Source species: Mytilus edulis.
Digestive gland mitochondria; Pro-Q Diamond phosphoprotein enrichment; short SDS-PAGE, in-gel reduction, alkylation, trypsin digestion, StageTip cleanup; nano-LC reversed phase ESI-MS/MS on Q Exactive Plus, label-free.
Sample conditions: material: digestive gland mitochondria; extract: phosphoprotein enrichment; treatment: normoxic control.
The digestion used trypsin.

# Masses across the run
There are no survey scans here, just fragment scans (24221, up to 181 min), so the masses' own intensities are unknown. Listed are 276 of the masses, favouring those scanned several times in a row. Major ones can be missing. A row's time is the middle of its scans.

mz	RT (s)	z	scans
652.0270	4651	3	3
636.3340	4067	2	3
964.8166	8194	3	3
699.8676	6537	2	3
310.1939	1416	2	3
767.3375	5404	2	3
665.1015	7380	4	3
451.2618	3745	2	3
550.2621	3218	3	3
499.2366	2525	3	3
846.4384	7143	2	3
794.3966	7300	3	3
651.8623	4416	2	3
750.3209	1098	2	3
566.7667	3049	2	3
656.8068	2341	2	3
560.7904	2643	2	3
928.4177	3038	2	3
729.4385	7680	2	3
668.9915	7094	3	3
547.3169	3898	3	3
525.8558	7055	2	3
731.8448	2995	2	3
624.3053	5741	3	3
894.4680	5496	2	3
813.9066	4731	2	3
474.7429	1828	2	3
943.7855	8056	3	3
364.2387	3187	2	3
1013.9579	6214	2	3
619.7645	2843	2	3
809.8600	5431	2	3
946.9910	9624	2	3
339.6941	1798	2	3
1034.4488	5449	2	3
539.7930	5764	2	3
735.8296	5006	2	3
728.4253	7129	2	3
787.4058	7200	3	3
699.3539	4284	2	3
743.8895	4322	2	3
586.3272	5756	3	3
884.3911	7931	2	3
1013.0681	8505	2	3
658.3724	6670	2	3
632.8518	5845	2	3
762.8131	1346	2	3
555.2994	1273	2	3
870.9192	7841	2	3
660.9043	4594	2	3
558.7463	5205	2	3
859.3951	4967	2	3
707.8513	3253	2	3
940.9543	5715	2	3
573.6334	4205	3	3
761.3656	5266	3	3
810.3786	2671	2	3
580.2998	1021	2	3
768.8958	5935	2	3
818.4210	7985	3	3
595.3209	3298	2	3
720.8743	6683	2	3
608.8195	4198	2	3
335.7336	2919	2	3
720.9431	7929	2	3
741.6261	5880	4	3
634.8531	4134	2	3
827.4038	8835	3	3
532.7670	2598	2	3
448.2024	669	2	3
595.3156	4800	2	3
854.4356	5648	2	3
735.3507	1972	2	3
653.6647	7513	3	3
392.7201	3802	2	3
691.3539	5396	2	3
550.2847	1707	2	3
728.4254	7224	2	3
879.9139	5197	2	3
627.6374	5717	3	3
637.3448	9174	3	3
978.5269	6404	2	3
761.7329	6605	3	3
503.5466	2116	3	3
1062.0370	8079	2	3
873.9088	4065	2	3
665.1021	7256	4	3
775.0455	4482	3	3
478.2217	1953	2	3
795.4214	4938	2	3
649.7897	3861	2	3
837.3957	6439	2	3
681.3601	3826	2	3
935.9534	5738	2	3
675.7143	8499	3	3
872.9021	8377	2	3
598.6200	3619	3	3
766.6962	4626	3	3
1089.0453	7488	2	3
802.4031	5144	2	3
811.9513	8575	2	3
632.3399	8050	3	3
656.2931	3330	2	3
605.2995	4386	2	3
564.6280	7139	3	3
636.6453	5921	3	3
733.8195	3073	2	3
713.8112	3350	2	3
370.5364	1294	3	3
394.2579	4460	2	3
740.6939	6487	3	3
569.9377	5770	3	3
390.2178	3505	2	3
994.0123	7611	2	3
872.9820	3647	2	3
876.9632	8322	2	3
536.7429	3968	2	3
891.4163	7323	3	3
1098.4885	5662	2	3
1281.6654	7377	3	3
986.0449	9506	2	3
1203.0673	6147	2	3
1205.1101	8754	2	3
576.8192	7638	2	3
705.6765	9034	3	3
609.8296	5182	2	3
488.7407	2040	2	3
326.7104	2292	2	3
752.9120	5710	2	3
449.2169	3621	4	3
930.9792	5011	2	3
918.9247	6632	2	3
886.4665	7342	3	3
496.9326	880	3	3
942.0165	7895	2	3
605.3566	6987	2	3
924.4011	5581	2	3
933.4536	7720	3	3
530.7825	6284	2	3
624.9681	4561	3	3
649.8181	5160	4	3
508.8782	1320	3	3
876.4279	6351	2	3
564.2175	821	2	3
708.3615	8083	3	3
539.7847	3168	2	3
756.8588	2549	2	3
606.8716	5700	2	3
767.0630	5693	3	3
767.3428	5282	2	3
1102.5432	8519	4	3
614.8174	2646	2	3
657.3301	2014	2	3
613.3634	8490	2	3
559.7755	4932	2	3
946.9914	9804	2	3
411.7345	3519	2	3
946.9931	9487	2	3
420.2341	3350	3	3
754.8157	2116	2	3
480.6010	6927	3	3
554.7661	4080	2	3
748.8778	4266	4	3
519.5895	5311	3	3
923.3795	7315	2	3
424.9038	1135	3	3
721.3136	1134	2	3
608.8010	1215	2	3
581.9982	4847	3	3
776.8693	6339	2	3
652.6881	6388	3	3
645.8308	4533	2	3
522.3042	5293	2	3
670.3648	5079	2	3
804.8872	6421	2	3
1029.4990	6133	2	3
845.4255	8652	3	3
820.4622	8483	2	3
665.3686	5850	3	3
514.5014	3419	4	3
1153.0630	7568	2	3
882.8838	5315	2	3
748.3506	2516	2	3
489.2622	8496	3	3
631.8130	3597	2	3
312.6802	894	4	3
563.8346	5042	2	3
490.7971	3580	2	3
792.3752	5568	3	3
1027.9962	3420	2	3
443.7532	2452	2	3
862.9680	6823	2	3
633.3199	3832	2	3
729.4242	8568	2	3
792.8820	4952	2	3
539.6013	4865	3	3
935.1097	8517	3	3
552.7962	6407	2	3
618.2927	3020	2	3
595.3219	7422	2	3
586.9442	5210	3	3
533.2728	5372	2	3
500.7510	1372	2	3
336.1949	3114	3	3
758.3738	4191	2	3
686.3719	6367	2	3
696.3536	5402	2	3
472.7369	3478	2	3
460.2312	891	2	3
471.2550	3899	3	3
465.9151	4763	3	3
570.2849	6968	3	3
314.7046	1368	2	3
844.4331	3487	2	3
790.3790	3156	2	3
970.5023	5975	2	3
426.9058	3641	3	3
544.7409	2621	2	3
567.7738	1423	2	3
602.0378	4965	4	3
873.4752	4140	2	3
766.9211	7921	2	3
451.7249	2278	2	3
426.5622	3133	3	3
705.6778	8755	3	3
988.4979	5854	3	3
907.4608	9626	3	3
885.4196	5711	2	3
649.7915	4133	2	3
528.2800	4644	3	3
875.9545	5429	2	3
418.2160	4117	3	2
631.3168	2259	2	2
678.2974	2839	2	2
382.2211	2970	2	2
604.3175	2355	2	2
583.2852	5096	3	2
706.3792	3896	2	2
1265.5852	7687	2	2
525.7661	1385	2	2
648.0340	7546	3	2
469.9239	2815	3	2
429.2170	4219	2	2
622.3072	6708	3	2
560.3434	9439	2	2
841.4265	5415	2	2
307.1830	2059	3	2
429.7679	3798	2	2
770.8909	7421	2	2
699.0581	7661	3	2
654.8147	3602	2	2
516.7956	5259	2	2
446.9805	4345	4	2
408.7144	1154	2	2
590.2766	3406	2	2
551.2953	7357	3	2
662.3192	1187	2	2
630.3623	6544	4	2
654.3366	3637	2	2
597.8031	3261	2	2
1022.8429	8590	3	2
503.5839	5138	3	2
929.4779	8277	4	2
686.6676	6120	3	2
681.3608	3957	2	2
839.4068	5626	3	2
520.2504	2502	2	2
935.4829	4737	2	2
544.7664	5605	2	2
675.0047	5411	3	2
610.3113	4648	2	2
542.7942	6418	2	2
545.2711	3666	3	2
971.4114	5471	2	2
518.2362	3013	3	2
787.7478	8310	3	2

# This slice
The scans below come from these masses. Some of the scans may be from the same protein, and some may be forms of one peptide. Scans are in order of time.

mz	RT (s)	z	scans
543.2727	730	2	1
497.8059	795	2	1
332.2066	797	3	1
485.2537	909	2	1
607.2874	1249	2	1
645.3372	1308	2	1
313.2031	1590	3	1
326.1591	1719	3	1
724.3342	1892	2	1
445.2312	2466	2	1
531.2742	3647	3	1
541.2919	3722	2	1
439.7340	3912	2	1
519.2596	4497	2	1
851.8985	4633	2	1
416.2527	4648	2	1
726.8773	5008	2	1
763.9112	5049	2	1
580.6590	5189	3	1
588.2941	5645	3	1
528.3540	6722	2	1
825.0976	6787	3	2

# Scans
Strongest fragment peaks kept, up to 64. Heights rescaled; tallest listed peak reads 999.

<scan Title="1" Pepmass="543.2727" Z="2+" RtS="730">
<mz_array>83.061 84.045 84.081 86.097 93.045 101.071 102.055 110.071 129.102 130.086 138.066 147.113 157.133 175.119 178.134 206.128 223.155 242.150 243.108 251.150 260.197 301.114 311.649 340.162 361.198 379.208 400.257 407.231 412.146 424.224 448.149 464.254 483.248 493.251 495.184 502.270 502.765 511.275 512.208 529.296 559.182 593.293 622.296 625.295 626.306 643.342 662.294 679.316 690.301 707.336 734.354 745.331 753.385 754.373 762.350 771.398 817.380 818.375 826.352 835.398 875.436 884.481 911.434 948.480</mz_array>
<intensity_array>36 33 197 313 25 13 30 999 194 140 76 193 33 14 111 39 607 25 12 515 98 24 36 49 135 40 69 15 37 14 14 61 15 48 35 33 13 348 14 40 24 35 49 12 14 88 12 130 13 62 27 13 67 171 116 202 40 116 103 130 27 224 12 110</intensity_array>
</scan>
ID: HLQNEGM[+15.9949]IK 99%
Protein: Protein-serine/threonine kinase (MEDL_63061, A0A8S3V0Z1)
Identified fragments:
| m/z | ion |
|---|---|
| 147.113 | y1 |
| 260.197 | y2 |
| 407.231 | y3 |
| 464.254 | y4 |
| 593.293 | y5 |
| 707.336 | y6 |
| 835.398 | y7 |
| 948.480 | y8 |
| 251.150 | b2 |
| 379.208 | b3 |
| 493.251 | b4 |
| 622.296 | b5 |
| 311.649 | b5(2+) |
| 679.316 | b6 |
| 340.162 | b6(2+) |
| 826.352 | b7 |
| 129.102 | y1-18 |
| 130.086 | y1-17 |
| 400.257 | y4-64 |
| 529.296 | y5-64 |
| 643.342 | y6-64 |
| 771.398 | y7-64 |
| 817.380 | y7-18 |
| 818.375 | y7-17 |
| 884.481 | y8-64 |
| 361.198 | b3-18 |
| 662.294 | b6-17 |
| 762.350 | b7-64 |
| 875.436 | b8-64 |
| 223.155 | a2 |
| 511.275 | parent-64(2+) |
| 242.150 | LQ internal |
| 243.108 | QN internal |
| 301.114 | NEG internal |
| 448.149 | NEGM[+15.9949] internal |
| 84.045 | imm(E-18) |
| 84.081 | imm(K-17) |
| 86.097 | imm(L/I) |
| 101.071 | imm(Q) |
| 102.055 | imm(E) |
| 110.071 | imm(H) |

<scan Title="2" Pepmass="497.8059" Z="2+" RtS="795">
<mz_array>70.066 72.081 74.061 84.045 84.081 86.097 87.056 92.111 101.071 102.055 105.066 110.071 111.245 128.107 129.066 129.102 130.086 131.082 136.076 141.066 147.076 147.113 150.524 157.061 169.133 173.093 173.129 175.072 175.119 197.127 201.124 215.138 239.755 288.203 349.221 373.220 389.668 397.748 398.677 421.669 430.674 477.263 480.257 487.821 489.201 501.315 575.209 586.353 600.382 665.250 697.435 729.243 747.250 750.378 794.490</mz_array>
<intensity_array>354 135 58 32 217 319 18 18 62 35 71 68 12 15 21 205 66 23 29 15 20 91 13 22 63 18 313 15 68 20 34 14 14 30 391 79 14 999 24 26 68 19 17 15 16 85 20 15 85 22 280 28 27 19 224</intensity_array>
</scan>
ID: TVPPVKPTR 99%
Protein: Uncharacterized protein (MEDL_67602, A0A8S3VHP3)
Identified fragments:
| m/z | ion |
|---|---|
| 175.119 | y1 |
| 373.220 | y3 |
| 501.315 | y4 |
| 600.382 | y5 |
| 697.435 | y6 |
| 349.221 | y6(2+) |
| 794.490 | y7 |
| 397.748 | y7(2+) |
| 201.124 | b2 |
| 74.061 | a1 |
| 173.129 | a2 |
| 169.133 | VP-28 internal |
| 197.127 | VP internal |
| 70.066 | imm(P) |
| 72.081 | imm(V) |
| 84.081 | imm(K-17) |

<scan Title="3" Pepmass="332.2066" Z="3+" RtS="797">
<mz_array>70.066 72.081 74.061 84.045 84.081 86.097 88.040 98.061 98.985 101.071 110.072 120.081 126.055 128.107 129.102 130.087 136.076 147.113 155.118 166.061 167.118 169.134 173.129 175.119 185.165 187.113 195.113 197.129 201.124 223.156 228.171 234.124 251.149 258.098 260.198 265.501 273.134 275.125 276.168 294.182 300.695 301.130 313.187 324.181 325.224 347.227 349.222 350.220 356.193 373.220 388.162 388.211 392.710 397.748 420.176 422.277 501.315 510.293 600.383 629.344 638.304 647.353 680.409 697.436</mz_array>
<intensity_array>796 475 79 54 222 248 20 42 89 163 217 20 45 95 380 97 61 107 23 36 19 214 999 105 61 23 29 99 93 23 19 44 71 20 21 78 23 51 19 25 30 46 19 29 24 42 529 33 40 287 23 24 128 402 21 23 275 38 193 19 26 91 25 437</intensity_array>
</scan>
The same neutral mass as scan 2, at another charge and at about the same time. Recurring here: scan 2's b2, y1, y3, y4, y5, y6, y6(2+) and y7(2+).
ID: TVPPVKPTR 99%
Protein: Uncharacterized protein (MEDL_67602, A0A8S3VHP3)
Identified fragments:
| m/z | ion |
|---|---|
| 175.119 | y1 |
| 276.168 | y2 |
| 373.220 | y3 |
| 187.113 | y3(2+) |
| 501.315 | y4 |
| 600.383 | y5 |
| 300.695 | y5(2+) |
| 697.436 | y6 |
| 349.222 | y6(2+) |
| 397.748 | y7(2+) |
| 265.501 | y7(3+) |
| 201.124 | b2 |
| 356.193 | y3-17 |
| 680.409 | y6-17 |
| 74.061 | a1 |
| 173.129 | a2 |
| 167.118 | PP-28 internal |
| 169.134 | VP-28 internal |
| 195.113 | PP internal |
| 197.129 | VP internal |
| 228.171 | VK internal |
| 294.182 | VPP internal |
| 325.224 | PVK internal |
| 422.277 | PPVK internal |
| 70.066 | imm(P) |
| 72.081 | imm(V) |
| 84.081 | imm(K-17) |

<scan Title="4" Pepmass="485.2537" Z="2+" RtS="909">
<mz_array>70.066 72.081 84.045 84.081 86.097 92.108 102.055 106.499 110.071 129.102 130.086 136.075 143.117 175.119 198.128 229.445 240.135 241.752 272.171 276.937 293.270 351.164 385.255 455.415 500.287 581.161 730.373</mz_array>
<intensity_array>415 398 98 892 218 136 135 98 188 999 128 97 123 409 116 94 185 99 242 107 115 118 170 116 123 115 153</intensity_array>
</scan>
ID: [-17.0265]-QKETDIPR 99%
Protein: COX15 (MEDL_57111, A0A8S3UUY7)
Identified fragments:
| m/z | ion |
|---|---|
| 175.119 | y1 |
| 272.171 | y2 |
| 385.255 | y3 |
| 500.287 | y4 |
| 730.373 | y6 |
| 240.135 | b2 |
| 351.164 | b3-18 |
| 84.045 | a1 |
| 70.066 | imm(P) |
| 84.081 | imm(K-17) |
| 86.097 | imm(L/I) |
| 102.055 | imm(E) |

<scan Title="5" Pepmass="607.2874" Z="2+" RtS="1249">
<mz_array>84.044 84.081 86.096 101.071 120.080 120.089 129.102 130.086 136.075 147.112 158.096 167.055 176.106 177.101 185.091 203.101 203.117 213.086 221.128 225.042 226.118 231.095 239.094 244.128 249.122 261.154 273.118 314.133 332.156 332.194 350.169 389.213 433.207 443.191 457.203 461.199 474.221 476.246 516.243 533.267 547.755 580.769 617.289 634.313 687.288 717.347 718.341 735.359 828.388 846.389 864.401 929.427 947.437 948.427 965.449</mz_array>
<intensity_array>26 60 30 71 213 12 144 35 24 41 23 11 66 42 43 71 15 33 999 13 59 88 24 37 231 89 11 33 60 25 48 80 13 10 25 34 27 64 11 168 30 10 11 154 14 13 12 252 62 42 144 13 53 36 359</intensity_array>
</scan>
ID: TFTETTGSGANK 99%
Protein: Golgi-associated plant pathogenesis-related protein 1 (MEDL_50314, A0A8S3U2W1)
Identified fragments:
| m/z | ion |
|---|---|
| 147.112 | y1 |
| 261.154 | y2 |
| 332.194 | y3 |
| 389.213 | y4 |
| 476.246 | y5 |
| 533.267 | y6 |
| 634.313 | y7 |
| 735.359 | y8 |
| 864.401 | y9 |
| 965.449 | y10 |
| 249.122 | b2 |
| 350.169 | b3 |
| 129.102 | y1-18 |
| 130.086 | y1-17 |
| 244.128 | y2-17 |
| 516.243 | y6-17 |
| 617.289 | y7-17 |
| 717.347 | y8-18 |
| 718.341 | y8-17 |
| 846.389 | y9-18 |
| 947.437 | y10-18 |
| 948.427 | y10-17 |
| 474.221 | y10-18(2+) |
| 547.755 | y11-18(2+) |
| 332.156 | b3-18 |
| 461.199 | b4-18 |
| 221.128 | a2 |
| 185.091 | TT-18 internal |
| 203.101 | TT internal |
| 213.086 | TE-18 internal |
| 231.095 | TE internal |
| 273.118 | GSGA internal |
| 84.044 | imm(E-18) |
| 84.081 | imm(K-17) |
| 120.080 | imm(F) |

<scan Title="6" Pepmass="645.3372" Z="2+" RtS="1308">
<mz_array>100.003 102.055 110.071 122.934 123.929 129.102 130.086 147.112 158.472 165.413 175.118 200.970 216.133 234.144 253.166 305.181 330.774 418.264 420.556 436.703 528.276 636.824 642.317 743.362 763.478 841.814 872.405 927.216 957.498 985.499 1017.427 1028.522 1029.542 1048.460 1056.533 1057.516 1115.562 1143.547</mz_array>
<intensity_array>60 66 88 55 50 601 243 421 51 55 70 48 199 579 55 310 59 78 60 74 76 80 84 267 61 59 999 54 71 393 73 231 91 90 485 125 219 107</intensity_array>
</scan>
ID: LREENTELASK 99%
Protein: Beta-taxilin,Alpha-taxilin,Gamma-taxilin (MEDL_14072, A0A8S3QV05)
Identified fragments:
| m/z | ion |
|---|---|
| 147.112 | y1 |
| 234.144 | y2 |
| 305.181 | y3 |
| 418.264 | y4 |
| 528.276 | b4 |
| 642.317 | b5 |
| 743.362 | b6 |
| 872.405 | b7 |
| 436.703 | b7(2+) |
| 985.499 | b8 |
| 1056.533 | b9 |
| 1143.547 | b10 |
| 129.102 | y1-18 |
| 130.086 | y1-17 |
| 216.133 | y2-18 |
| 253.166 | b2-17 |
| 957.498 | a8 |
| 1115.562 | a10 |
| 636.824 | parent-17(2+) |
| 102.055 | imm(E) |

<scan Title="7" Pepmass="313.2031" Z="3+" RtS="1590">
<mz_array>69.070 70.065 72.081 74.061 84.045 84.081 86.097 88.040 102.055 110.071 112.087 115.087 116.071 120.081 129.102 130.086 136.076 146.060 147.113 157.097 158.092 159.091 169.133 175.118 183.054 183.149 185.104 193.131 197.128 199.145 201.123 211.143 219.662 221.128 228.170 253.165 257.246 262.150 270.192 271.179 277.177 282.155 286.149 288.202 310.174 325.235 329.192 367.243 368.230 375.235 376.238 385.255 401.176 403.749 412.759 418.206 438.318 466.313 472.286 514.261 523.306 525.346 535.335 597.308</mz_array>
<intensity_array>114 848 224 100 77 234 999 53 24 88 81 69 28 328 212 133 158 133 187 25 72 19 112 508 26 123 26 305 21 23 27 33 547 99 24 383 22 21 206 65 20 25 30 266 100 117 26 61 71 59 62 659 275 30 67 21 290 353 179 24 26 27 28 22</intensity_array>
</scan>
ID: IRPVSPIR 99%
Protein: Uncharacterized protein (MEDL_62771, A0A8S3V8T9)
Identified fragments:
| m/z | ion |
|---|---|
| 175.118 | y1 |
| 288.202 | y2 |
| 385.255 | y3 |
| 193.131 | y3(2+) |
| 472.286 | y4 |
| 412.759 | y7(2+) |
| 270.192 | b2 |
| 367.243 | b3 |
| 466.313 | b4 |
| 277.177 | b5(2+) |
| 158.092 | y1-17 |
| 271.179 | y2-17 |
| 368.230 | y3-17 |
| 403.749 | y7-18(2+) |
| 253.165 | b2-17 |
| 535.335 | b5-18 |
| 438.318 | a4 |
| 169.133 | PV-28 internal |
| 183.149 | PI-28 internal |
| 197.128 | PV internal |
| 211.143 | PI internal |
| 70.065 | imm(P) |
| 72.081 | imm(V) |
| 86.097 | imm(L/I) |
| 112.087 | imm(R-17) |

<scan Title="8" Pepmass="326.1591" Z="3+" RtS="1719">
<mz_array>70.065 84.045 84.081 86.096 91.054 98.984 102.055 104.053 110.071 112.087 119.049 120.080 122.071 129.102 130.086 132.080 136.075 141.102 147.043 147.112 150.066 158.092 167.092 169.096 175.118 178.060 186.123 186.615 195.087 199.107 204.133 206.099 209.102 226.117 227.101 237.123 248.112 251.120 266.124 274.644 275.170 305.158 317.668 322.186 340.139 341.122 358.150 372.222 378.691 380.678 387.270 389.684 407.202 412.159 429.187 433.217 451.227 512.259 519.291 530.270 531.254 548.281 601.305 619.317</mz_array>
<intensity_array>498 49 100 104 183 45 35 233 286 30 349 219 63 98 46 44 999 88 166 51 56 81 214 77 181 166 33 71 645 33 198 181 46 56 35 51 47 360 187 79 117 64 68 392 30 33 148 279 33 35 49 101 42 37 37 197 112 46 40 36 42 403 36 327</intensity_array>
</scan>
ID: YGHAPEFR 99%
Protein: Protein-serine/threonine kinase (MEDL_63061, A0A8S3V0Z1)
Identified fragments:
| m/z | ion |
|---|---|
| 175.118 | y1 |
| 322.186 | y2 |
| 451.227 | y3 |
| 226.117 | y3(2+) |
| 548.281 | y4 |
| 274.644 | y4(2+) |
| 619.317 | y5 |
| 378.691 | y6(2+) |
| 407.202 | y7(2+) |
| 358.150 | b3 |
| 429.187 | b4 |
| 158.092 | y1-17 |
| 305.158 | y2-17 |
| 433.217 | y3-18 |
| 530.270 | y4-18 |
| 531.254 | y4-17 |
| 601.305 | y5-18 |
| 340.139 | b3-18 |
| 141.102 | AP-28 internal |
| 167.092 | GH-28 internal |
| 169.096 | AP internal |
| 195.087 | GH internal |
| 199.107 | PE-28 internal |
| 209.102 | HA internal |
| 227.101 | PE internal |
| 266.124 | GHA internal |
| 70.065 | imm(P) |
| 84.045 | imm(E-18) |
| 102.055 | imm(E) |
| 110.071 | imm(H) |
| 112.087 | imm(R-17) |
| 120.080 | imm(F) |
| 136.075 | imm(Y) |

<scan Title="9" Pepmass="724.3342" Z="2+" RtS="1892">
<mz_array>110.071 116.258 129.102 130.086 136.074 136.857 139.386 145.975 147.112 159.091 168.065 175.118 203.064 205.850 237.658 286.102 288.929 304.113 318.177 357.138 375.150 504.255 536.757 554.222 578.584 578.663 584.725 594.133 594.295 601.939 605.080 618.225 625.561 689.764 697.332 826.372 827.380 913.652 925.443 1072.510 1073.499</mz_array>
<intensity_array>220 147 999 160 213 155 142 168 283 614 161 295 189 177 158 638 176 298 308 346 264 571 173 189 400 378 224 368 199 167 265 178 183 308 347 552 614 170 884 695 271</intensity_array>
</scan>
ID: SDTAFVEQQHER as its M+1 isotope 99%
Protein: non-specific serine/threonine protein kinase (MEDL_68172, A0A8S3VGS3)
Identified fragments:
| m/z | ion |
|---|---|
| 175.118 | y1 |
| 697.332 | y5 |
| 826.372 | y6 |
| 925.443 | y7 |
| 1072.510 | y8 |
| 536.757 | y8(2+) |
| 203.064 | b2 |
| 304.113 | b3 |
| 375.150 | b4 |
| 286.102 | b3-18 |
| 357.138 | b4-18 |
| 318.177 | AFV internal |
| 110.071 | imm(H) |
| 827.380 | y6 isotope |

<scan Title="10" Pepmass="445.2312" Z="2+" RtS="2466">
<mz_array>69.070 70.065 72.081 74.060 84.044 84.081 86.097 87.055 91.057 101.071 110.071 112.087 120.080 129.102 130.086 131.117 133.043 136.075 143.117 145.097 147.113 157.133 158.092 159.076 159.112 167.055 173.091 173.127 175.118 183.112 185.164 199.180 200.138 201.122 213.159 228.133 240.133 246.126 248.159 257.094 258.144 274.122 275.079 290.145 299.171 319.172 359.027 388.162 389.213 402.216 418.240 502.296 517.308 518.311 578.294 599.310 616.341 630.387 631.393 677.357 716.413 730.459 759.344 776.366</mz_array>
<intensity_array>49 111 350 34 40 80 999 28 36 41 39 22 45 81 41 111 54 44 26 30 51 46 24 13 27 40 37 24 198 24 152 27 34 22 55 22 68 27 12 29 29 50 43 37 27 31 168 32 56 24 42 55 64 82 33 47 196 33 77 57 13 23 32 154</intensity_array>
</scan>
ID: IC[+57.0215]NIVDR 99%
Protein: Death domain-containing protein (MEDL_37179, A0A8S3T045)
Identified fragments:
| m/z | ion |
|---|---|
| 175.118 | y1 |
| 290.145 | y2 |
| 389.213 | y3 |
| 502.296 | y4 |
| 616.341 | y5 |
| 776.366 | y6 |
| 274.122 | b2 |
| 388.162 | b3 |
| 158.092 | y1-17 |
| 599.310 | y5-17 |
| 759.344 | y6-17 |
| 246.126 | a2 |
| 185.164 | IV-28 internal |
| 200.138 | NI-28 internal |
| 213.159 | IV internal |
| 228.133 | NI internal |
| 275.079 | C[+57.0215]N internal |
| 72.081 | imm(V) |
| 86.097 | imm(L/I) |
| 87.055 | imm(N) |
| 112.087 | imm(R-17) |
| 133.043 | imm(C(cam)) |

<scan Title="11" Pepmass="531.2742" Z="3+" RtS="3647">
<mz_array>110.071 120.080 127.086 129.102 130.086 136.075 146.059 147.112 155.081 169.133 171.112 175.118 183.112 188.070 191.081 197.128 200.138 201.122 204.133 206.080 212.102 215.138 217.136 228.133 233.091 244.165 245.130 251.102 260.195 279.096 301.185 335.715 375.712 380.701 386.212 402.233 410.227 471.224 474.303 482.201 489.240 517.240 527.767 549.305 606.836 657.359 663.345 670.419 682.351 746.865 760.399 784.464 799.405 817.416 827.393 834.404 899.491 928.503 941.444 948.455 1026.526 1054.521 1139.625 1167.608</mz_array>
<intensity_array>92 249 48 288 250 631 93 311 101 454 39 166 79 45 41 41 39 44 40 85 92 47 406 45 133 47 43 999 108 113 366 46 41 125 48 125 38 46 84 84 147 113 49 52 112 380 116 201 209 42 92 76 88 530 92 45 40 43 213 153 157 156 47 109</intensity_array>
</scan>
ID: DYTQRPNTENLLK 99%
Protein: non-specific serine/threonine protein kinase (MEDL_68172, A0A8S3VGS3)
Identified fragments:
| m/z | ion |
|---|---|
| 147.112 | y1 |
| 260.195 | y2 |
| 244.165 | y4(2+) |
| 928.503 | y8 |
| 606.836 | y10(2+) |
| 657.359 | y11(2+) |
| 279.096 | b2 |
| 129.102 | y1-18 |
| 130.086 | y1-17 |
| 251.102 | a2 |
| 386.212 | TQR internal |
| 136.075 | imm(Y) |

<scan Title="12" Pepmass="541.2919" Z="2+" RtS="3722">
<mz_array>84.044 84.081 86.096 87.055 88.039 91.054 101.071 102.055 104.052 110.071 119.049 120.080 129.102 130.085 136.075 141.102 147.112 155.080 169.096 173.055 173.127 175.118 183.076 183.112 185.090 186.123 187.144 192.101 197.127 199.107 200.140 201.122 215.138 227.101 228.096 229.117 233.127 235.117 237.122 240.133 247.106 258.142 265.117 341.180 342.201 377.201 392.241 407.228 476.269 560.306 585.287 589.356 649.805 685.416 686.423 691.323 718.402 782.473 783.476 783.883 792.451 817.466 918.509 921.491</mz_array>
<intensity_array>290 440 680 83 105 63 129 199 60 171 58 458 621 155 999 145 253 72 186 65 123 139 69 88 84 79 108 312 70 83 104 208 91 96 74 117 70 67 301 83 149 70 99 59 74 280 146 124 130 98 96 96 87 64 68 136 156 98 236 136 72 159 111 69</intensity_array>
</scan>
ID: YTVEIVTEK 99%
Protein: Sema domain-containing protein (MEDL_48311, A0A8S3TZ98)
Identified fragments:
| m/z | ion |
|---|---|
| 147.112 | y1 |
| 377.201 | y3 |
| 476.269 | y4 |
| 589.356 | y5 |
| 718.402 | y6 |
| 817.466 | y7 |
| 918.509 | y8 |
| 265.117 | b2 |
| 129.102 | y1-18 |
| 130.085 | y1-17 |
| 258.142 | y2-18 |
| 247.106 | b2-18 |
| 237.122 | a2 |
| 342.201 | VEI internal |
| 84.044 | imm(E-18) |
| 84.081 | imm(K-17) |
| 86.096 | imm(L/I) |
| 102.055 | imm(E) |
| 136.075 | imm(Y) |

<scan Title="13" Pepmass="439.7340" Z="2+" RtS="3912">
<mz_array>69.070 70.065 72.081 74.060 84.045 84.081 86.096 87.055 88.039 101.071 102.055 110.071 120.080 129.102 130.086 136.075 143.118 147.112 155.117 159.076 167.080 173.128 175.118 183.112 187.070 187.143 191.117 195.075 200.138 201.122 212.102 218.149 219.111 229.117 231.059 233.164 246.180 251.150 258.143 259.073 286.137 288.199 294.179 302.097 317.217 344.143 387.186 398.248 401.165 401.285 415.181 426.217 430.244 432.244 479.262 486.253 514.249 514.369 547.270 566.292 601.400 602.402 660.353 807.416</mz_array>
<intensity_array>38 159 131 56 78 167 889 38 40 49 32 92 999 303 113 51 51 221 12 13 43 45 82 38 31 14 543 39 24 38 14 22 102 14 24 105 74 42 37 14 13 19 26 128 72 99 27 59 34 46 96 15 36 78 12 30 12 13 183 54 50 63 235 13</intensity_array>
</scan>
ID: AFIDDAVK 99%
Protein: Golgi-associated plant pathogenesis-related protein 1 (MEDL_50314, A0A8S3U2W1)
Identified fragments:
| m/z | ion |
|---|---|
| 147.112 | y1 |
| 246.180 | y2 |
| 317.217 | y3 |
| 432.244 | y4 |
| 547.270 | y5 |
| 660.353 | y6 |
| 807.416 | y7 |
| 219.111 | b2 |
| 129.102 | y1-18 |
| 130.086 | y1-17 |
| 191.117 | a2 |
| 159.076 | DA-28 internal |
| 187.070 | DA internal |
| 201.122 | ID-28 internal |
| 229.117 | ID internal |
| 231.059 | DD internal |
| 286.137 | DAV internal |
| 302.097 | DDA internal |
| 344.143 | IDD internal |
| 401.165 | DDAV internal |
| 415.181 | IDDA internal |
| 72.081 | imm(V) |
| 84.081 | imm(K-17) |
| 86.096 | imm(L/I) |
| 88.039 | imm(D) |
| 120.080 | imm(F) |

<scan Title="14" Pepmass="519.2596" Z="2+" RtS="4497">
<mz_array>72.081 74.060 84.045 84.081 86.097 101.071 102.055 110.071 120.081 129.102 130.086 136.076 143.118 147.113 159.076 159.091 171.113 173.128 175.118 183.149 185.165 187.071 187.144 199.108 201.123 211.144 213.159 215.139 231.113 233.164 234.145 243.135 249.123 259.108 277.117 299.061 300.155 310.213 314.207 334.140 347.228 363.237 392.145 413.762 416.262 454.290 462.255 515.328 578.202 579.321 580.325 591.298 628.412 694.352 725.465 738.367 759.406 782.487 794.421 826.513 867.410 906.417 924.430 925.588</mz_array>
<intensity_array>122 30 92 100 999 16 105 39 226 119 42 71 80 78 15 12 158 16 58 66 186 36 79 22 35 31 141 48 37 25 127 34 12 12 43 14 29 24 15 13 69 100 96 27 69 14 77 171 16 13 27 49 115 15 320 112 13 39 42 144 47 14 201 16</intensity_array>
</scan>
ID: LGEFEDLSK 99%
Protein: TBCB (MEDL_68727, A0A8S3VQ39)
Identified fragments:
| m/z | ion |
|---|---|
| 147.113 | y1 |
| 234.145 | y2 |
| 347.228 | y3 |
| 462.255 | y4 |
| 591.298 | y5 |
| 738.367 | y6 |
| 867.410 | y7 |
| 924.430 | y8 |
| 171.113 | b2 |
| 300.155 | b3 |
| 129.102 | y1-18 |
| 130.086 | y1-17 |
| 906.417 | y8-18 |
| 143.118 | a2 |
| 159.076 | GE-28 internal |
| 173.128 | LS-28 internal |
| 187.071 | GE internal |
| 201.123 | LS internal |
| 249.123 | EF-28 internal |
| 259.108 | EF-18 internal |
| 277.117 | EF internal |
| 334.140 | GEF internal |
| 392.145 | FED internal |
| 84.045 | imm(E-18) |
| 84.081 | imm(K-17) |
| 86.097 | imm(L/I) |
| 102.055 | imm(E) |
| 120.081 | imm(F) |
Further peaks fit a co-eluting peptide: LVTPIVLQR [z=2] - y1 175.118, b2 213.159, b3 314.207, y3 416.262, y4 515.328, y5 628.412, y6 725.465, y7 826.513, y8 925.588

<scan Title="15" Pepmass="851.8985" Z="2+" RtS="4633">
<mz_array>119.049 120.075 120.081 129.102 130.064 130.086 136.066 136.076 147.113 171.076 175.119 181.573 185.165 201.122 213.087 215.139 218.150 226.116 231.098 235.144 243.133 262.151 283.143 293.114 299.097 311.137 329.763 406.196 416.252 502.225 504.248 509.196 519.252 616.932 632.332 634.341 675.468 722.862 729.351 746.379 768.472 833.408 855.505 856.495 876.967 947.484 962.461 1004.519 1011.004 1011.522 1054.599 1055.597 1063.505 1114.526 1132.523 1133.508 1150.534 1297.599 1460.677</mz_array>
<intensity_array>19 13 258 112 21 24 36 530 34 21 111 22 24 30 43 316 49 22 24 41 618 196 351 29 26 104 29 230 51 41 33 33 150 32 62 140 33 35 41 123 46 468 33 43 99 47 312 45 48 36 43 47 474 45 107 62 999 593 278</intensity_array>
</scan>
ID: LEYFSTESNIQESR 99%
Protein: Uncharacterized protein (MEDL_62771, A0A8S3V8T9)
Identified fragments:
| m/z | ion |
|---|---|
| 175.119 | y1 |
| 262.151 | y2 |
| 519.252 | y4 |
| 632.332 | y5 |
| 746.379 | y6 |
| 833.408 | y7 |
| 962.461 | y8 |
| 1063.505 | y9 |
| 1150.534 | y10 |
| 1297.599 | y11 |
| 1460.677 | y12 |
| 243.133 | b2 |
| 406.196 | b3 |
| 502.225 | y4-17 |
| 729.351 | y6-17 |
| 1132.523 | y10-18 |
| 1133.508 | y10-17 |
| 215.139 | a2 |
| 213.087 | TE-18 internal |
| 231.098 | TE internal |
| 283.143 | YF-28 internal |
| 293.114 | EY internal |
| 311.137 | YF internal |
| 120.081 | imm(F) |
| 136.076 | imm(Y) |

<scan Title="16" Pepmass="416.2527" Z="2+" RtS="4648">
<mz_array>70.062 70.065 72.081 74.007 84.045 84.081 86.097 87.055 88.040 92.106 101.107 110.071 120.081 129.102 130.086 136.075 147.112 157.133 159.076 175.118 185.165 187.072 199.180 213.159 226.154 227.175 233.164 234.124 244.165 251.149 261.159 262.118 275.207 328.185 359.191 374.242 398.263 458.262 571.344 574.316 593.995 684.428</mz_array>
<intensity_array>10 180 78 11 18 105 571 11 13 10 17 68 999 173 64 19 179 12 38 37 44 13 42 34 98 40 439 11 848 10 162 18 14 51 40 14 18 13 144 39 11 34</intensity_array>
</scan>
ID: FLLVDPK 99%
Protein: Sema domain-containing protein (MEDL_48311, A0A8S3TZ98)
Identified fragments:
| m/z | ion |
|---|---|
| 147.112 | y1 |
| 244.165 | y2 |
| 359.191 | y3 |
| 458.262 | y4 |
| 571.344 | y5 |
| 684.428 | y6 |
| 261.159 | b2 |
| 374.242 | b3 |
| 129.102 | y1-18 |
| 130.086 | y1-17 |
| 226.154 | y2-18 |
| 233.164 | a2 |
| 185.165 | LV-28 internal |
| 199.180 | LL-28 internal |
| 213.159 | LV internal |
| 227.175 | LL internal |
| 328.185 | LVD internal |
| 70.065 | imm(P) |
| 72.081 | imm(V) |
| 84.081 | imm(K-17) |
| 86.097 | imm(L/I) |
| 88.040 | imm(D) |
| 101.107 | imm(K) |
| 120.081 | imm(F) |

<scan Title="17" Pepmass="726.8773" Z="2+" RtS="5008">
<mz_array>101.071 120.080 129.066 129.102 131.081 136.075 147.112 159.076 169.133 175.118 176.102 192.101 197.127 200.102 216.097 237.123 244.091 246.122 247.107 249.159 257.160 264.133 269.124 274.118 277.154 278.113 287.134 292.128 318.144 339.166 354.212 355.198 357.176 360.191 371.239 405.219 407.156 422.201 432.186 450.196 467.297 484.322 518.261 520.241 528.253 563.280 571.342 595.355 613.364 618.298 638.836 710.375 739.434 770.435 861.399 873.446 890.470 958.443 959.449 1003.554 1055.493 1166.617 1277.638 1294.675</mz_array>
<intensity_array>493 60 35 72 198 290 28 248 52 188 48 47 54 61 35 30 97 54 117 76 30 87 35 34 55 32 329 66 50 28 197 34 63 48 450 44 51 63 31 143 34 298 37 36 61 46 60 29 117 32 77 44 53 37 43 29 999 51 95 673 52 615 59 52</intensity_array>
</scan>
ID: SAQYLYNELPVR 99%
Protein: Protein-serine/threonine kinase (MEDL_63061, A0A8S3V0Z1)
Identified fragments:
| m/z | ion |
|---|---|
| 175.118 | y1 |
| 371.239 | y3 |
| 484.322 | y4 |
| 613.364 | y5 |
| 890.470 | y7 |
| 1003.554 | y8 |
| 1166.617 | y9 |
| 1294.675 | y10 |
| 159.076 | b2 |
| 287.134 | b3 |
| 450.196 | b4 |
| 563.280 | b5 |
| 257.160 | y2-17 |
| 354.212 | y3-17 |
| 467.297 | y4-17 |
| 595.355 | y5-18 |
| 710.375 | y6-17 |
| 355.198 | y6-18(2+) |
| 873.446 | y7-17 |
| 1277.638 | y10-17 |
| 638.836 | y10-18(2+) |
| 269.124 | b3-18 |
| 432.186 | b4-18 |
| 131.081 | a2 |
| 422.201 | a4 |
| 169.133 | PV-28 internal |
| 197.127 | PV internal |
| 200.102 | AQ internal |
| 216.097 | NE-28 internal |
| 244.091 | NE internal |
| 249.159 | YL-28 internal |
| 264.133 | QY-28 internal |
| 277.154 | YL internal |
| 278.113 | YN internal |
| 292.128 | QY internal |
| 339.166 | NEL-18 internal |
| 357.176 | NEL internal |
| 407.156 | YNE internal |
| 520.241 | LYNE internal |
| 101.071 | imm(Q) |
| 136.075 | imm(Y) |

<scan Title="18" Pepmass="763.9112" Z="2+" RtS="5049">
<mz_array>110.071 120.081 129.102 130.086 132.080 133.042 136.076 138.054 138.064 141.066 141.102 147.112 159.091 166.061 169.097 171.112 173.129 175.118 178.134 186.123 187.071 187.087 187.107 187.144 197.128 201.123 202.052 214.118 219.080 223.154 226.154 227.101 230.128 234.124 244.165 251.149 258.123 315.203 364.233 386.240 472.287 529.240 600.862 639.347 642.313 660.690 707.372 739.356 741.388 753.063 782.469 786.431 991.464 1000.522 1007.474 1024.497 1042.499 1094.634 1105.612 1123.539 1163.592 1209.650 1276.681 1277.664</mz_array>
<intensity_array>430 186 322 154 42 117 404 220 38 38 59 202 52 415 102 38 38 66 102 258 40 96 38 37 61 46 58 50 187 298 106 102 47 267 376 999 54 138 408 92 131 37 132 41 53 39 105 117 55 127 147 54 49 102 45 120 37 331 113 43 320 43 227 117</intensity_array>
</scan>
ID: IHLYDVAETVAAPK 99%
Protein: DYNC1I (MEDL_37936, A0A8S3T6Y6)
Identified fragments:
| m/z | ion |
|---|---|
| 147.112 | y1 |
| 244.165 | y2 |
| 315.203 | y3 |
| 386.240 | y4 |
| 786.431 | y8 |
| 1000.522 | y10 |
| 1163.592 | y11 |
| 1276.681 | y12 |
| 707.372 | y13(2+) |
| 251.149 | b2 |
| 364.233 | b3 |
| 642.313 | b5 |
| 741.388 | b6 |
| 129.102 | y1-18 |
| 130.086 | y1-17 |
| 226.154 | y2-18 |
| 1024.497 | b9-18 |
| 223.154 | a2 |
| 141.102 | AP-28 internal |
| 169.097 | AP internal |
| 171.112 | VA internal |
| 173.129 | TV-28 internal |
| 201.123 | TV internal |
| 529.240 | HLYD internal |
| 110.071 | imm(H) |
| 136.076 | imm(Y) |

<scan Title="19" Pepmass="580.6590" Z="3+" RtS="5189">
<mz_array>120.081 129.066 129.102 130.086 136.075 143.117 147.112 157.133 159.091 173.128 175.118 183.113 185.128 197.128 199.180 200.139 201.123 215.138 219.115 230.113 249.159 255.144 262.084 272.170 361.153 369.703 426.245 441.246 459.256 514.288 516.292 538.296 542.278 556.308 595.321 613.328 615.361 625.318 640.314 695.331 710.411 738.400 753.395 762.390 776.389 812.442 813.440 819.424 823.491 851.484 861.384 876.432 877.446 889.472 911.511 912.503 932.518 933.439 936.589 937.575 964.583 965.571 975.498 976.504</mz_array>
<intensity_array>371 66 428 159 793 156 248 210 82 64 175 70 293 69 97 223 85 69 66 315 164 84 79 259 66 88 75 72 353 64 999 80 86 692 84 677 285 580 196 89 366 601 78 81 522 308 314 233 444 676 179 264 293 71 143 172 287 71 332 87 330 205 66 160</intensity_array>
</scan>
ID: RPWQGILLYGPPGTGK 99%
Protein: Protein BUD31 homolog (MEDL_59786, A0A8S3UZL6)
Identified fragments:
| m/z | ion |
|---|---|
| 147.112 | y1 |
| 459.256 | y5 |
| 556.308 | y6 |
| 613.328 | y7 |
| 776.389 | y8 |
| 889.472 | y9 |
| 625.318 | b5 |
| 738.400 | b6 |
| 369.703 | b6(2+) |
| 851.484 | b7 |
| 426.245 | b7(2+) |
| 129.102 | y1-18 |
| 130.086 | y1-17 |
| 441.246 | y5-18 |
| 538.296 | y6-18 |
| 595.321 | y7-18 |
| 710.411 | a6 |
| 823.491 | a7 |
| 136.075 | imm(Y) |
| 159.091 | imm(W) |

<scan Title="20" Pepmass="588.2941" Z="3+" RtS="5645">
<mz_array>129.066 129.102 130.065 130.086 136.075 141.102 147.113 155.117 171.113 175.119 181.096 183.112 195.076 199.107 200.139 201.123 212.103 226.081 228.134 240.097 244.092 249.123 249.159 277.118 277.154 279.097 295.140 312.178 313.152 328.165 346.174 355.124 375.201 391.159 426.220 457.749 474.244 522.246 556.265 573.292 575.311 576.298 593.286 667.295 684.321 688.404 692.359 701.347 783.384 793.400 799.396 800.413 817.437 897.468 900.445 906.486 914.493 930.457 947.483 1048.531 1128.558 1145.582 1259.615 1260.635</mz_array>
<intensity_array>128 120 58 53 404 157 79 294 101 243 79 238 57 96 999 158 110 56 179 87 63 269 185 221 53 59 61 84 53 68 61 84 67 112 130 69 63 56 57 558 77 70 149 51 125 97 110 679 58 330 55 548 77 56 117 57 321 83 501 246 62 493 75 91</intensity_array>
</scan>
ID: NIFENPTFVQFNHR 99%
Protein: COX15 (MEDL_57111, A0A8S3UUY7)
Identified fragments:
| m/z | ion |
|---|---|
| 175.119 | y1 |
| 312.178 | y2 |
| 426.220 | y3 |
| 573.292 | y4 |
| 701.347 | y5 |
| 800.413 | y6 |
| 947.483 | y7 |
| 474.244 | y7(2+) |
| 1048.531 | y8 |
| 1145.582 | y9 |
| 1259.615 | y10 |
| 228.134 | b2 |
| 375.201 | b3 |
| 556.265 | y4-17 |
| 684.321 | y5-17 |
| 783.384 | y6-17 |
| 930.457 | y7-17 |
| 1128.558 | y9-17 |
| 200.139 | a2 |
| 171.113 | PT-28 internal |
| 181.096 | PT-18 internal |
| 199.107 | PT internal |
| 212.103 | NP internal |
| 226.081 | EN-18 internal |
| 244.092 | EN internal |
| 249.123 | TF internal |
| 277.118 | FE internal |
| 295.140 | NPT-18 internal |
| 313.152 | NPT internal |
| 328.165 | PTF-18 internal |
| 346.174 | PTF internal |
| 391.159 | FEN internal |

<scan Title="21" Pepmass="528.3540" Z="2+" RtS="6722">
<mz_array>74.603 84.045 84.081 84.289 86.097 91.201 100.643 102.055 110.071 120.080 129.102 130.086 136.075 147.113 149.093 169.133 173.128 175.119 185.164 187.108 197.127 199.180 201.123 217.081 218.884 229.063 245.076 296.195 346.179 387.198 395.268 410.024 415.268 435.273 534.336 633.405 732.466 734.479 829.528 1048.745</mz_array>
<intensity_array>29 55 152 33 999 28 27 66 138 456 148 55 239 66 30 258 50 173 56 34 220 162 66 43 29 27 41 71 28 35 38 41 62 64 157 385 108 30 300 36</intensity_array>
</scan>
ID: ILPVVVIFR 99%
Protein: GPI inositol-deacylase transmembrane domain-containing protein (MEDL_9899, A0A8S3QKC9)
Identified fragments:
| m/z | ion |
|---|---|
| 175.119 | y1 |
| 435.273 | y3 |
| 534.336 | y4 |
| 633.405 | y5 |
| 732.466 | y6 |
| 829.528 | y7 |
| 415.268 | y7(2+) |
| 199.180 | a2 |
| 169.133 | PV-28 internal |
| 197.127 | PV internal |
| 296.195 | PVV internal |
| 86.097 | imm(L/I) |
| 120.080 | imm(F) |

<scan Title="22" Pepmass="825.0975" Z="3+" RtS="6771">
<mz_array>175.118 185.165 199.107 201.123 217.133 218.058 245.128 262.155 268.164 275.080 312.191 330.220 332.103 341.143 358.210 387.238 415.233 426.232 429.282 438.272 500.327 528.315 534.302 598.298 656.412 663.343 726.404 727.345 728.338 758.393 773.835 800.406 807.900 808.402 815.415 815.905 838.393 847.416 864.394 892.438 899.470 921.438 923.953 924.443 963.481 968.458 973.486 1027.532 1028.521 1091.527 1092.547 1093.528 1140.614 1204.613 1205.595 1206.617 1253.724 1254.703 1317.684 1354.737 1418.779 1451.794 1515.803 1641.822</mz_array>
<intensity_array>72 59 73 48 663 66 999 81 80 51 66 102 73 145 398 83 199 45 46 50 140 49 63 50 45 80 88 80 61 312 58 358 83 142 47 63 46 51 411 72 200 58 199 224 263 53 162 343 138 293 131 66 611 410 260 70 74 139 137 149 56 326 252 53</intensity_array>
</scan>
ID: GLPFIVGC[+57.0215]NPTILQVHEM[+15.9949]YIR 99%
Protein: Protein-serine/threonine kinase (MEDL_63061, A0A8S3V0Z1)
Identified fragments:
| m/z | ion |
|---|---|
| 175.118 | y1 |
| 598.298 | y4 |
| 727.345 | y5 |
| 864.394 | y6 |
| 963.481 | y7 |
| 1091.527 | y8 |
| 1204.613 | y9 |
| 1317.684 | y10 |
| 1515.803 | y12 |
| 758.393 | y12(2+) |
| 815.415 | y13(2+) |
| 923.953 | y15(2+) |
| 973.486 | y16(2+) |
| 268.164 | b3 |
| 415.233 | b4 |
| 528.315 | b5 |
| 1093.528 | b19(2+) |
| 534.302 | y4-64 |
| 663.343 | y5-64 |
| 800.406 | y6-64 |
| 899.470 | y7-64 |
| 1027.532 | y8-64 |
| 1140.614 | y9-64 |
| 1354.737 | y11-64 |
| 1451.794 | y12-64 |
| 726.404 | y12-64(2+) |
| 387.238 | a4 |
| 312.191 | PTI internal |
| 332.103 | GC[+57.0215]N internal |
| 358.210 | LPF internal |
| 426.232 | NPTI internal |

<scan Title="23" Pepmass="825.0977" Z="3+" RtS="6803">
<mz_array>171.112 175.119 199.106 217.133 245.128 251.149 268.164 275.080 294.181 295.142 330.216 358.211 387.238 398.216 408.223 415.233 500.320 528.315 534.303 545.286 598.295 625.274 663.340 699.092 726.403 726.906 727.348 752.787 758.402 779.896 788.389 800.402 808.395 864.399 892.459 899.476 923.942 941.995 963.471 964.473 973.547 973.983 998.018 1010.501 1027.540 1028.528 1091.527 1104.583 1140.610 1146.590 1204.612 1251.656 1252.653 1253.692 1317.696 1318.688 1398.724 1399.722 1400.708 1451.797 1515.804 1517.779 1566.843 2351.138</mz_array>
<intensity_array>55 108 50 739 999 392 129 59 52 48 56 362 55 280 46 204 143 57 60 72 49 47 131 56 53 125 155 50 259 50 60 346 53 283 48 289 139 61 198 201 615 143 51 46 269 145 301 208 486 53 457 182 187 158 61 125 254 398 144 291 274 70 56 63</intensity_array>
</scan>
The same precursor as scan 22. Shared peaks include scan 22's y6, y7, y8, y9, y10, y12, y12(2+) and y15(2+).
ID: GLPFIVGC[+57.0215]NPTILQVHEM[+15.9949]YIR 99%
Protein: Protein-serine/threonine kinase (MEDL_63061, A0A8S3V0Z1)
Identified fragments:
| m/z | ion |
|---|---|
| 175.119 | y1 |
| 598.295 | y4 |
| 727.348 | y5 |
| 864.399 | y6 |
| 963.471 | y7 |
| 1091.527 | y8 |
| 1204.612 | y9 |
| 1317.696 | y10 |
| 1515.804 | y12 |
| 758.402 | y12(2+) |
| 923.942 | y15(2+) |
| 171.112 | b2 |
| 268.164 | b3 |
| 415.233 | b4 |
| 528.315 | b5 |
| 534.303 | y4-64 |
| 663.340 | y5-64 |
| 800.402 | y6-64 |
| 899.476 | y7-64 |
| 1140.610 | y9-64 |
| 1253.692 | y10-64 |
| 1451.797 | y12-64 |
| 726.403 | y12-64(2+) |
| 964.473 | y16-18(2+) |
| 1251.656 | b12-18 |
| 1252.653 | b12-17 |
| 387.238 | a4 |
| 500.320 | a5 |
| 358.211 | LPF internal |

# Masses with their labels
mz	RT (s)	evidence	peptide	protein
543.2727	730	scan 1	HLQNEGM[+15.9949]IK	Protein-serine/threonine kinase (A0A8S3V0Z1)
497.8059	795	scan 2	TVPPVKPTR	Uncharacterized protein (A0A8S3VHP3)
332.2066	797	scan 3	TVPPVKPTR	Uncharacterized protein (A0A8S3VHP3)
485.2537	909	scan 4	[-17.0265]-QKETDIPR	COX15 (A0A8S3UUY7)
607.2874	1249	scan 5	TFTETTGSGANK	Golgi-associated plant pathogenesis-related protein 1 (A0A8S3U2W1)
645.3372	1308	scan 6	LREENTELASK	Beta-taxilin,Alpha-taxilin,Gamma-taxilin (A0A8S3QV05)
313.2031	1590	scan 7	IRPVSPIR	Uncharacterized protein (A0A8S3V8T9)
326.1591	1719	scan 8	YGHAPEFR	Protein-serine/threonine kinase (A0A8S3V0Z1)
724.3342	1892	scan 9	SDTAFVEQQHER as its M+1 isotope	non-specific serine/threonine protein kinase (A0A8S3VGS3)
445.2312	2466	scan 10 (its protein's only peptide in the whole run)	IC[+57.0215]NIVDR	Death domain-containing protein (A0A8S3T045) (rests on one peptide)
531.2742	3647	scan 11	DYTQRPNTENLLK	non-specific serine/threonine protein kinase (A0A8S3VGS3)
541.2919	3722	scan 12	YTVEIVTEK	Sema domain-containing protein (A0A8S3TZ98)
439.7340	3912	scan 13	AFIDDAVK	Golgi-associated plant pathogenesis-related protein 1 (A0A8S3U2W1)
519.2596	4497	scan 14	LGEFEDLSK	TBCB (A0A8S3VQ39)
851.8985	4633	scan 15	LEYFSTESNIQESR	Uncharacterized protein (A0A8S3V8T9)
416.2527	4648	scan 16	FLLVDPK	Sema domain-containing protein (A0A8S3TZ98)
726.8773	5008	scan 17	SAQYLYNELPVR	Protein-serine/threonine kinase (A0A8S3V0Z1)
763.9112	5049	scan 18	IHLYDVAETVAAPK	DYNC1I (A0A8S3T6Y6)
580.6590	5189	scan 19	RPWQGILLYGPPGTGK	Protein BUD31 homolog (A0A8S3UZL6)
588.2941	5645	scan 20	NIFENPTFVQFNHR	COX15 (A0A8S3UUY7)
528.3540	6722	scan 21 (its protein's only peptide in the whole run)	ILPVVVIFR	GPI inositol-deacylase transmembrane domain-containing protein (A0A8S3QKC9) (rests on one peptide)
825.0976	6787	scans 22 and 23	GLPFIVGC[+57.0215]NPTILQVHEM[+15.9949]YIR	Protein-serine/threonine kinase (A0A8S3V0Z1)

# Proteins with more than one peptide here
- Scans 1, 8, 17, 22 and 23: 4 peptides of Protein-serine/threonine kinase (MEDL_63061, A0A8S3V0Z1). These scans cover residues 86-97, 107-127, 175-183 and 242-249 of its 427 residues.
- Scans 4 and 20: 2 peptides of COX15 (MEDL_57111, A0A8S3UUY7). These scans cover residues 227-234 and 331-344 of its 427 residues.
- Scans 5 and 13: 2 peptides of Golgi-associated plant pathogenesis-related protein 1 (MEDL_50314, A0A8S3U2W1). These scans cover residues 225-236 and 327-334 of its 476 residues.
- Scans 7 and 15: 2 peptides of Uncharacterized protein (MEDL_62771, A0A8S3V8T9). These scans cover residues 311-324 and 334-341 of its 414 residues.
- Scans 9 and 11: 2 peptides of non-specific serine/threonine protein kinase (MEDL_68172, A0A8S3VGS3). These scans cover residues 271-283 and 586-597 of its 1050 residues.
- Scans 12 and 16: 2 peptides of Sema domain-containing protein (MEDL_48311, A0A8S3TZ98). These scans cover residues 65-71 and 647-655 of its 740 residues.